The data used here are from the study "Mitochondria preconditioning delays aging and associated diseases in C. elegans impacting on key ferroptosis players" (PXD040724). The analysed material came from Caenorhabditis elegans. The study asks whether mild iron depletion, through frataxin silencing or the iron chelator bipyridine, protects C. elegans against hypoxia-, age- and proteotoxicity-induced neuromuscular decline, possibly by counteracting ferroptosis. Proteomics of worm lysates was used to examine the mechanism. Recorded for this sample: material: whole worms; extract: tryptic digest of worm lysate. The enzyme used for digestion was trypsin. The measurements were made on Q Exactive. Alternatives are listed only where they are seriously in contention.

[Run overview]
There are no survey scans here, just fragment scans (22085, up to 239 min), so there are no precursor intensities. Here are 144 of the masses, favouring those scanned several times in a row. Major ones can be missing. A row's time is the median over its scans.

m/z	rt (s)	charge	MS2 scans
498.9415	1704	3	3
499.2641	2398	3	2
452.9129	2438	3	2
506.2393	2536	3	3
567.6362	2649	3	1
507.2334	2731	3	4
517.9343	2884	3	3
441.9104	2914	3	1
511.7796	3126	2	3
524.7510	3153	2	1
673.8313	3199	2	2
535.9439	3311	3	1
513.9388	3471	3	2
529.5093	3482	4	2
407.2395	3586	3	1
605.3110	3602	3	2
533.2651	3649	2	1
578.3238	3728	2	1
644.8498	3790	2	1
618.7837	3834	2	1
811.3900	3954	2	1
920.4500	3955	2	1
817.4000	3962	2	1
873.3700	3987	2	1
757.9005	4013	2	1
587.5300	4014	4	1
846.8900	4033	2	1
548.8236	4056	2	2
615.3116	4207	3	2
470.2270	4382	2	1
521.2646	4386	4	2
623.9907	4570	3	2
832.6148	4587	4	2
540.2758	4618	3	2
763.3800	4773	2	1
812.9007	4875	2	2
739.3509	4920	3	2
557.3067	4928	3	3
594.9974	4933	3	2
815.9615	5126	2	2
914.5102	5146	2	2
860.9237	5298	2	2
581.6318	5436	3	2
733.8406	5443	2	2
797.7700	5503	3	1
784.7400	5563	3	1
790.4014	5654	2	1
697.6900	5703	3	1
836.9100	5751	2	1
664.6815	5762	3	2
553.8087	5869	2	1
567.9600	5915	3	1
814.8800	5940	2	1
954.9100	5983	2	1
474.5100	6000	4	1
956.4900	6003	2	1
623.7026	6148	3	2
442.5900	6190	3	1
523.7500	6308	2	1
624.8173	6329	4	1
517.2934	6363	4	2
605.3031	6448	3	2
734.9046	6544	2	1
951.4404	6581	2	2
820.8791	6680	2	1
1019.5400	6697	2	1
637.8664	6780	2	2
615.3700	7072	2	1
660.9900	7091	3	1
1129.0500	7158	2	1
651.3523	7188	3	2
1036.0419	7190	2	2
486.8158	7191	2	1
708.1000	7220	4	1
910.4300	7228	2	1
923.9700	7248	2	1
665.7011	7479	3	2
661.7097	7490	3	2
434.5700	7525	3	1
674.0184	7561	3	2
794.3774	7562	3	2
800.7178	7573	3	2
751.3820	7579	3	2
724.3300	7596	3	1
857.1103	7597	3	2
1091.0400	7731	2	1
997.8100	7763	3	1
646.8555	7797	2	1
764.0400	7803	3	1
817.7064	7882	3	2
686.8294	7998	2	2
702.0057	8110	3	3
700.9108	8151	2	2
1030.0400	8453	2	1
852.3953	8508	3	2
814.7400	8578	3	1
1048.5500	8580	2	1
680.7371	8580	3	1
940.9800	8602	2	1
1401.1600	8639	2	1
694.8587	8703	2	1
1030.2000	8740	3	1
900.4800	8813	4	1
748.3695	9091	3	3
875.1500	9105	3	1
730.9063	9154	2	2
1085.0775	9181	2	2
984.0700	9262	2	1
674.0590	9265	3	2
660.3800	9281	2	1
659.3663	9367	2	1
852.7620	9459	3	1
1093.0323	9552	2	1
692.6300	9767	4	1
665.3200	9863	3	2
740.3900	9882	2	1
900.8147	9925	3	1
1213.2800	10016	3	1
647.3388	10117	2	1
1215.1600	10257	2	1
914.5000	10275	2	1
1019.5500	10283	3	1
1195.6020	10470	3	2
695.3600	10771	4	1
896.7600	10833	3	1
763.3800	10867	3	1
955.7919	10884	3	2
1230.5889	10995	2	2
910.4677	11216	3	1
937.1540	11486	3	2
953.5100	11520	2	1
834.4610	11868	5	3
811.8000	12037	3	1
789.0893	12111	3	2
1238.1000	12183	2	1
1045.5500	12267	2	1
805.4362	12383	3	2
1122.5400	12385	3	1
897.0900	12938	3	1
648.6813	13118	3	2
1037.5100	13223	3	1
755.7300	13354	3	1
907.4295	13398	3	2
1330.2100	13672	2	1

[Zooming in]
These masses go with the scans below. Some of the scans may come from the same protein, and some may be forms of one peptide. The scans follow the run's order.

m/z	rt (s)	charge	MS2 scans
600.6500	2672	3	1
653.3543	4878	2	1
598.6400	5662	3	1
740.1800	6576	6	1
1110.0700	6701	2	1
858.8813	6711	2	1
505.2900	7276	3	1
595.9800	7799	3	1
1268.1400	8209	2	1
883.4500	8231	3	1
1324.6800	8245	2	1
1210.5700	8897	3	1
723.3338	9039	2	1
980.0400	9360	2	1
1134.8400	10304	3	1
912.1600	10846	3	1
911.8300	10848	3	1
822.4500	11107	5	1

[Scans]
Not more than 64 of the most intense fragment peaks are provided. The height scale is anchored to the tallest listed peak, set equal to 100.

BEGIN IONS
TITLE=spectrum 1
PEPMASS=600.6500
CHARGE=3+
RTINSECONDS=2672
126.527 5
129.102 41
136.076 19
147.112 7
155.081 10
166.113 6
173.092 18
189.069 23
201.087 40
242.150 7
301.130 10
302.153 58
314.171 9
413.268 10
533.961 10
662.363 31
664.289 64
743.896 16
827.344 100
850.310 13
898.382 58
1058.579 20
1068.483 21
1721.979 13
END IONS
Assignments: 147.112: y1 +K; 662.363: y13++; 743.896: y14++ +Y; 533.961: y15+++ +I; 201.087: b2 +AE; 314.171: b3 +I; 129.102: y1-H2O; 173.092: a2; 242.150: GIA internal; 136.076: imm. Y
Matches:
#1 AEIYHKGPIAC(+57.02)GIAATK (90%)
From: Cathepsin Z-1 (cpz-1, G5EGP8)

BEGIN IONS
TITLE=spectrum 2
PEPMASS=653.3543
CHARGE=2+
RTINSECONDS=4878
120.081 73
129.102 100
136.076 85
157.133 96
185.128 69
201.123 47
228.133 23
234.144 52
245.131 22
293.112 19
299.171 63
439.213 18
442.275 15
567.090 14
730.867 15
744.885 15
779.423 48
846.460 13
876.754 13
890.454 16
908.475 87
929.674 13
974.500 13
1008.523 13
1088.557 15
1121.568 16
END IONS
Assignments: 439.213: y3 +YEK; 779.423: y6 +VQL; 908.475: y7 +E; 1121.568: y9 +NV; 185.128: b2 +LA; 299.171: b3 +N; 129.102: y1-H2O; 890.454: y7-H2O; 157.133: a2; 228.133: VQ internal; 293.112: YE internal; 136.076: imm. Y
Matches:
#1 LANVEVQLYEK (99%)
From: Transthyretin-like protein 16 (ttr-16, P55955)

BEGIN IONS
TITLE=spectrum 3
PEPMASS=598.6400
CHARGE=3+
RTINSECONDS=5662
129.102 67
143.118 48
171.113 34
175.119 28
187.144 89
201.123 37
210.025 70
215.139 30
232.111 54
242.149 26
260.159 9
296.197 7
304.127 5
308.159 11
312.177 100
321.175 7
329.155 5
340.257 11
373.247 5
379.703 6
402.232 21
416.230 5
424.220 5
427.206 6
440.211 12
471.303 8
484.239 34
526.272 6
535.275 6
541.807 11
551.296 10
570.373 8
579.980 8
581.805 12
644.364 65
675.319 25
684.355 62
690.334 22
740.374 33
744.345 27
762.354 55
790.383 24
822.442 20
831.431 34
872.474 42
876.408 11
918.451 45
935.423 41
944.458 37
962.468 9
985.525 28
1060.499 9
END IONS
Assignments: 321.175: y3 +SSK; 484.239: y4 +Y; 684.355: y6 +SL; 831.431: y7 +F; 918.451: y8 +S; 675.319: b6; 762.354: b7 +S; 962.468: b9 +LS; 129.102: y1-H2O; 329.155: b6-H2O++; 744.345: b7-H2O; 944.458: b9-H2O
Matches:
#1 AAFRNDSLSFSLYSSK selected as M+1 (90%)
From: Peptidase M16 N-terminal domain-containing protein (ucr-2.3, Q9TZ33)

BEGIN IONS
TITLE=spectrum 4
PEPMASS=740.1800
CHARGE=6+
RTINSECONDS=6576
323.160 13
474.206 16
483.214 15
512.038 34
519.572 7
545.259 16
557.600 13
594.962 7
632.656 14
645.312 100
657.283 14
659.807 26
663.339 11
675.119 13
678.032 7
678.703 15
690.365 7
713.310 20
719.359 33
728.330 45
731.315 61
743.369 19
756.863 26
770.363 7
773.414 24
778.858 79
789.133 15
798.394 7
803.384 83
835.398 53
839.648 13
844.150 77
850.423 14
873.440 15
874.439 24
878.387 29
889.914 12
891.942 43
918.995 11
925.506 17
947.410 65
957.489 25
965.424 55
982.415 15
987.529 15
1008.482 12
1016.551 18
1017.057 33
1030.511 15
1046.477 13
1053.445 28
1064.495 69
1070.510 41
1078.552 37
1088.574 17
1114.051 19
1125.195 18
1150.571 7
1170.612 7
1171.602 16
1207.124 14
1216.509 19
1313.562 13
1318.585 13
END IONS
Assignments: 645.312: y5; 323.160: y5++; 773.414: y6 +K; 957.489: y8 +PS; 1318.585: y11 +SC(+57.02)N; 659.807: y11++; 728.330: y12++ +H; 778.858: y13++ +T; 519.572: y13+++; 835.398: y14++ +I; 891.942: y15++ +L; 594.962: y15+++; 632.656: y16+++ +L; 1078.552: y18++ +PY; 719.359: y18+++; 1114.051: y19++ +A; 1170.612: y20++ +I; 545.259: b5; 731.315: b7 +GE; 878.387: b8 +F; 965.424: b9 +S; 483.214: b9++; 1064.495: b10 +V; 713.310: b7-H2O; 947.410: b9-H2O; 474.206: b9-H2O++; 1046.477: b10-H2O
Matches:
#1 KTDAEGEFSVYGEEDETHAIAPYLLITHSC(+57.02)NPSKPNC(+57.02)VR selected as M+1 (90%)
From: Transthyretin-like protein 16 (ttr-16, P55955)

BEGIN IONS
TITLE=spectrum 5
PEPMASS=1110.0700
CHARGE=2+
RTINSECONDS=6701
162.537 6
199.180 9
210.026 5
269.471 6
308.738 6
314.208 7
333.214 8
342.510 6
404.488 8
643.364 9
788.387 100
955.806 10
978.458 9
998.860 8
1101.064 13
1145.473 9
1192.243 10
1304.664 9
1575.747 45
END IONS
Assignments: -
Matches: unknown

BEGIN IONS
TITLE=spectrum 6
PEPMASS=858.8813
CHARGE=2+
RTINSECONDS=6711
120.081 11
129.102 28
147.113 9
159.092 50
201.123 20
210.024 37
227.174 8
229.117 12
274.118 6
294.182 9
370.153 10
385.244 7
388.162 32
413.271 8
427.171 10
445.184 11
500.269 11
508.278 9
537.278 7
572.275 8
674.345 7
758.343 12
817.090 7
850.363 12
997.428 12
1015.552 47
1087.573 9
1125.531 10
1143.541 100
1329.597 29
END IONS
Assignments: 147.113: y1 +K; 294.182: y2 +F; 537.278: y4 +GW; 674.345: y5 +H; 1143.541: y9; 572.275: y9++; 1329.597: y11 +GE; 758.343: y12++ +W; 388.162: b3 +NSW; 445.184: b4 +G; 129.102: y1-H2O; 1125.531: y9-H2O; 370.153: b3-H2O; 427.171: b4-H2O; 850.363: prec-NH3++; 274.118: SW internal; 120.081: imm. F; 159.092: imm. W
Matches:
#1 NSWGEPWGEHGWFK (99%)
From: Cathepsin Z-1 (cpz-1, G5EGP8)

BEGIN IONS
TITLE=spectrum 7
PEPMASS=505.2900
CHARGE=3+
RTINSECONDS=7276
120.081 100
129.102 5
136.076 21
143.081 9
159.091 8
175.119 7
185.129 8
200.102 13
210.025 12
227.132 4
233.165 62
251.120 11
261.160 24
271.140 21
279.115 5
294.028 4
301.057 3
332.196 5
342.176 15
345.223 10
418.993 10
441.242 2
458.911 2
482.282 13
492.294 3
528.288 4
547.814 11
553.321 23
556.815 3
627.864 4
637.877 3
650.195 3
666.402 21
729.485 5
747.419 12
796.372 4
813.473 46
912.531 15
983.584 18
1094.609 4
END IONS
Assignments: 175.119: y1 +R; 345.223: y3 +IG; 482.282: y4 +H; 553.321: y5 +A; 666.402: y6 +L; 813.473: y7 +F; 912.531: y8 +V; 983.584: y9 +A; 492.294: y9++; 261.160: b2 +FL; 332.196: b3 +A; 1094.609: y10-NH3; 547.814: y10-NH3++; 233.165: a2; 143.081: AA internal; 185.129: LA internal; 200.102: AQ internal; 271.140: AAQ internal; 342.176: AAQA internal; 120.081: imm. F
Matches:
#1 FLAAQAVFLAHIGR (99%)
From: Peptidase M16 N-terminal domain-containing protein (ucr-2.3, Q9TZ33)

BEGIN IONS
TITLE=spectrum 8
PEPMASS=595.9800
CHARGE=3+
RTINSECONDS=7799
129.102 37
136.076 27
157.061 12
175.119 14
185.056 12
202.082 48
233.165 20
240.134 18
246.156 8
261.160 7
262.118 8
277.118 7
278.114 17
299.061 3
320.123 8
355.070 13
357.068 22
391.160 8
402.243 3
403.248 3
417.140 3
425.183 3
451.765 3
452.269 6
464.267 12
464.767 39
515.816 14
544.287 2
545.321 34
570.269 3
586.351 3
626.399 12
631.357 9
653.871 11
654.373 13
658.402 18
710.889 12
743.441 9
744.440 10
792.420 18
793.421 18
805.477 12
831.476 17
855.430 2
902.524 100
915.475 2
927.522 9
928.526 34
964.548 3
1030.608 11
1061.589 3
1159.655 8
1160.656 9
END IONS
Assignments: -
Matches: no confident match

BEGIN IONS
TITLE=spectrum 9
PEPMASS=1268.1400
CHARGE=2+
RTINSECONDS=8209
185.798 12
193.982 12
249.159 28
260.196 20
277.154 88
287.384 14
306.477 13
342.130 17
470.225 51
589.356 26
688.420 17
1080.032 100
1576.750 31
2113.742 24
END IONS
Assignments: 260.196: y2 +IK; 589.356: y5 +TLD; 688.420: y6 +V; 1576.750: y14; 1080.032: y19++; 277.154: b2 +YL; 249.159: a2; 342.130: PED internal; 470.225: PEDK internal
Matches:
#1 YLVPEDKIGGTYDMTYVTLDIK selected as M+1 (90%)
From: Transthyretin-like protein 16 (ttr-16, P55955)

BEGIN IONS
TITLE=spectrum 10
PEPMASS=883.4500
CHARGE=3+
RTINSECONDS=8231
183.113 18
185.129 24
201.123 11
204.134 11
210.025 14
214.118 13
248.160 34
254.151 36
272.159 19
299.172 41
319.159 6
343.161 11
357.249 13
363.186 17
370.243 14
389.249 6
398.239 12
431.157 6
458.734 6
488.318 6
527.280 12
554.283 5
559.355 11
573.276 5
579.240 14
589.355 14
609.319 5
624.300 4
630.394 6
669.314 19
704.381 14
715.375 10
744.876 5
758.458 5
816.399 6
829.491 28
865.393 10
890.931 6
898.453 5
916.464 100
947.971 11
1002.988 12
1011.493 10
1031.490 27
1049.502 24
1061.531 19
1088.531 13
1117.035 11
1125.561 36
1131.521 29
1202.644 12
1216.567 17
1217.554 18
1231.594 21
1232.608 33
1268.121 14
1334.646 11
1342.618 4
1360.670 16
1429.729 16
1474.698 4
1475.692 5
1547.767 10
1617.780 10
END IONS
Assignments: 248.160: y2 +TK; 363.186: y3 +D; 589.355: y5 +LL; 704.381: y6 +D; 916.464: y8 +PD; 458.734: y8++; 1031.490: y9 +D; 744.876: y13++; 1617.780: y14 +E; 890.931: y15++ +Y; 1011.493: y17++ +QL; 1125.561: y19++ +EV; 185.129: b2 +LA; 299.172: b3 +N; 398.239: b4 +V; 527.280: b5 +E; 898.453: y8-H2O; 1342.618: y12-H2O; 1002.988: y17-NH3++; 1117.035: y19-NH3++; 609.319: b6-NH3; 370.243: a4; 214.118: NV internal; 343.161: NVE internal; 554.283: PDDLL internal
Matches:
#1 LANVEVQLYEKDTLDPDDLLDTK selected as M+1 (90%)
#2 LANVEVQ(+0.98)LYEKDTLDPDDLLDTK (5%)
From: Transthyretin-like protein 16 (ttr-16, P55955)

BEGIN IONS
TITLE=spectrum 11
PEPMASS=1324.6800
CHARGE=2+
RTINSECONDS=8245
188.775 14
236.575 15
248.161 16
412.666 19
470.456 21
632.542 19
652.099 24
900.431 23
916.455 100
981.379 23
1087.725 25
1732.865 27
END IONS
Assignments: 248.161: y2 +TK; 916.455: y8
Matches:
#1 LANVEVQLYEKDTLDPDDLLDTK selected as M+1 (30%)
#2 LAN(+0.98)VEVQLYEKDTLDPDDLLDTK (20%)
#3 LANVEVQ(+0.98)LYEKDTLDPDDLLDTK (5%)
From: Transthyretin-like protein 16 (ttr-16, P55955), if the peptide is right

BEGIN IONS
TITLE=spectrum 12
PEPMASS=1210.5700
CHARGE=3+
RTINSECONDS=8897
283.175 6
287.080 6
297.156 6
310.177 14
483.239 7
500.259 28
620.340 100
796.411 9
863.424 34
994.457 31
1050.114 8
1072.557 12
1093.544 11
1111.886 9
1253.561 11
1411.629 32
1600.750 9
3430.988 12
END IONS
Assignments: 310.177: y2 +YK; 620.340: y6; 863.424: y9 +GGE; 994.457: y10 +M; 1093.544: y11 +V; 1253.561: y12 +C(+57.02); 1411.629: y14 +GT; 500.259: b4; 796.411: b7 +PQA; 1072.557: b9 +YL; 297.156: b3-NH3; 483.239: b4-NH3
Matches:
#1 KNAWPQAYLSVQEVIDC(+57.02)SGAGTC(+57.02)VMGGEPGGVYK selected as M+1 (85%)
From: Cathepsin Z-1 (cpz-1, G5EGP8)

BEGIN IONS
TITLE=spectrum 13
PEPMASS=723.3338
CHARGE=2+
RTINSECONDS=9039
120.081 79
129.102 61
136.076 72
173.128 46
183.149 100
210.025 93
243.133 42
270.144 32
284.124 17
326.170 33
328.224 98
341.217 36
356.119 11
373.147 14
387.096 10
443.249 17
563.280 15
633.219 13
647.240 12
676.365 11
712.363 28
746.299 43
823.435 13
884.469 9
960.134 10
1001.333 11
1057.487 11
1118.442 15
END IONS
Assignments: 328.224: y3 +PIV; 443.249: y4 +D; 243.133: b2 +IE; 746.299: b6; 1118.442: b9 +WAD; 284.124: ADP internal; 326.170: DPI internal; 373.147: WAD internal
Matches:
#1 IEEDC(+57.02)VWADPIV (90%)
From: Cathepsin Z-1 (cpz-1, G5EGP8)

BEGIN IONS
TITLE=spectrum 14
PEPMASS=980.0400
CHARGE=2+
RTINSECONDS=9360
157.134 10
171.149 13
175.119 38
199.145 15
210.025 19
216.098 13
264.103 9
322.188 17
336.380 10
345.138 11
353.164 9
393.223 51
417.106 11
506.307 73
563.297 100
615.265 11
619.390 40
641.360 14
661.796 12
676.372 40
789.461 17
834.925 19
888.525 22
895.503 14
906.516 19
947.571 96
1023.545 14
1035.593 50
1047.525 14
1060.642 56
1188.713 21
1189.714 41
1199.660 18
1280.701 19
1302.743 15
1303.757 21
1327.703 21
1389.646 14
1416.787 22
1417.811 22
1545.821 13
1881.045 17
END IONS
Assignments: 175.119: y1 +R; 322.188: y2 +F; 393.223: y3 +A; 506.307: y4 +L; 619.390: y5 +I; 947.571: y8 +SQL; 1060.642: y9 +I; 1188.713: y11 +GA; 1302.743: y12 +N; 1416.787: y13 +N; 1545.821: y14 +E; 199.145: b2 +VV; 171.149: a2; 216.098: SQ internal; 345.138: SQE internal; 1303.757: y12 13C
Matches:
#1 VVSQENNGAISQLILAFR (99%)
From: Peptidase M16 N-terminal domain-containing protein (ucr-2.3, Q9TZ33)

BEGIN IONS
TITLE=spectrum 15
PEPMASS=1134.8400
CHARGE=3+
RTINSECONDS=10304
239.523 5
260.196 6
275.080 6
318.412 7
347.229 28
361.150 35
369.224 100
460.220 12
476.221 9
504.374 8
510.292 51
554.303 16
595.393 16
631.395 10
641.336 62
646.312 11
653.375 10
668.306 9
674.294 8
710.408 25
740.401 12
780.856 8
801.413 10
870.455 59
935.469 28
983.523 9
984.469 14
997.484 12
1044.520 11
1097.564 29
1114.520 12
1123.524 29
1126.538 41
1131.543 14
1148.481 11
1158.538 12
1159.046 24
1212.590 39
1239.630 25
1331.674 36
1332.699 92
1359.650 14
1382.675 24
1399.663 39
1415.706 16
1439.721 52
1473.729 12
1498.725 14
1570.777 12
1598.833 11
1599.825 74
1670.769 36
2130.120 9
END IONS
Assignments: -
Matches: unknown

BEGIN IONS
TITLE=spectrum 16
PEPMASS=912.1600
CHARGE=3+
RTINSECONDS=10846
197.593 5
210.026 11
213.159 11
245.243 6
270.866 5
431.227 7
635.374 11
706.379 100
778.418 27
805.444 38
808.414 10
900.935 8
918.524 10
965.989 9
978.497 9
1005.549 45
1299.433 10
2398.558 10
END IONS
Assignments: 706.379: y6; 805.444: y7 +V; 918.524: y8 +L; 1005.549: y9 +S; 213.159: b2 +VL; 808.414: b14++; 431.227: PGYI internal
Matches:
#1 VLATDKQLDNLEQFISLVPGYIEK selected as M+1 (80%)
#2 VLATDKQLDN(+0.98)LEQFISLVPGYIEK (5%)
From: RING-type domain-containing protein (CELE_R74.8, O45722)

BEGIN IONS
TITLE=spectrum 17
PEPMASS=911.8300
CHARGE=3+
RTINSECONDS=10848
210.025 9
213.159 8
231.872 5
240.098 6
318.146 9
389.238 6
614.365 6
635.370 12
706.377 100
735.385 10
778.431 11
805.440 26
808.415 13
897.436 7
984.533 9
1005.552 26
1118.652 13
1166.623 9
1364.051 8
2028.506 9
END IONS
Assignments: 389.238: y3 +IEK; 706.377: y6 +PGY; 805.440: y7 +V; 1005.552: y9 +SL; 1118.652: y10 +I; 213.159: b2 +VL; 984.533: b9; 808.415: b14++; 318.146: PGY internal
Matches:
#1 VLATDKQLDNLEQFISLVPGYIEK (90%)
From: RING-type domain-containing protein (CELE_R74.8, O45722)

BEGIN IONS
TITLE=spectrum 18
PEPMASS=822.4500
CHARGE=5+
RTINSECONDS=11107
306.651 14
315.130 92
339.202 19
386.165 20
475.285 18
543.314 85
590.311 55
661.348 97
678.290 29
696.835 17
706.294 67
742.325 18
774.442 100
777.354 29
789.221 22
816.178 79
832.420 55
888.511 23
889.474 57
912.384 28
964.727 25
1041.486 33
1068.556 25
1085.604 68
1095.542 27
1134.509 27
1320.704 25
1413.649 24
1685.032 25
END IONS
Assignments: 475.285: y4; 590.311: y5 +D; 661.348: y6 +A; 774.442: y7 +L; 1085.604: y10 +PTI; 543.314: y10++; 315.130: b3 +DQA; 386.165: b4 +A; 889.474: b18++
Matches:
#1 DQAAYALSILGHVAAKPAFKPWELEDVTPTILADLSQK selected as M+1 (60%)
From: Peptidase M16 N-terminal domain-containing protein (ucr-2.3, Q9TZ33), if the peptide is right

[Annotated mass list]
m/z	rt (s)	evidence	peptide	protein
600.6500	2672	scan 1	AEIYHKGPIAC(+57.02)GIAATK	cpz-1
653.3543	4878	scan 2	LANVEVQLYEK	ttr-16
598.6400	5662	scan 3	AAFRNDSLSFSLYSSK selected as M+1	ucr-2.3
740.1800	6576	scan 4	KTDAEGEFSVYGEEDETHAIAPYLLITHSC(+57.02)NPSKPNC(+57.02)VR selected as M+1	ttr-16
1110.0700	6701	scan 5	unknown	-
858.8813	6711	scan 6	NSWGEPWGEHGWFK	cpz-1
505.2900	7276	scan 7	FLAAQAVFLAHIGR	ucr-2.3
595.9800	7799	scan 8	unknown	-
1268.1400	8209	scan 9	YLVPEDKIGGTYDMTYVTLDIK selected as M+1	ttr-16
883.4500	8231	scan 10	LANVEVQLYEKDTLDPDDLLDTK selected as M+1	ttr-16
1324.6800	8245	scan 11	LANVEVQLYEKDTLDPDDLLDTK selected as M+1 (only a guess)	ttr-16, if the peptide is right
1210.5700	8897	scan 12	KNAWPQAYLSVQEVIDC(+57.02)SGAGTC(+57.02)VMGGEPGGVYK selected as M+1	cpz-1
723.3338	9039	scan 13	IEEDC(+57.02)VWADPIV	cpz-1
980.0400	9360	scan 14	VVSQENNGAISQLILAFR	ucr-2.3
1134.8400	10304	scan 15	unknown	-
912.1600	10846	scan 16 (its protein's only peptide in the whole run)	VLATDKQLDNLEQFISLVPGYIEK selected as M+1 (uncertain)	RING-type domain-containing protein (O45722) (rests on one peptide)
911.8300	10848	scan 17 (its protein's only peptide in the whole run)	VLATDKQLDNLEQFISLVPGYIEK	RING-type domain-containing protein (O45722) (rests on one peptide)
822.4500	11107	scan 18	DQAAYALSILGHVAAKPAFKPWELEDVTPTILADLSQK selected as M+1 (uncertain)	ucr-2.3, if the peptide is right

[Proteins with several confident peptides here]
- Scans 1, 6, 12 and 13: 4 peptides of Cathepsin Z-1 (cpz-1, G5EGP8). These scans cover residues 113-146, 207-223, 265-278 and 295-306 of its 306 residues.
- Scans 2, 4, 9 and 10: 4 peptides of Transthyretin-like protein 16 (ttr-16, P55955). These scans cover residues 37-98 and 102-123 of its 132 residues. Scan 11 may belong here too.
- Scans 3, 7 and 14: 3 peptides of Peptidase M16 N-terminal domain-containing protein (ucr-2.3, Q9TZ33). These scans cover residues 32-49, 161-176 and 265-278 of its 427 residues. Scan 18 may belong here too.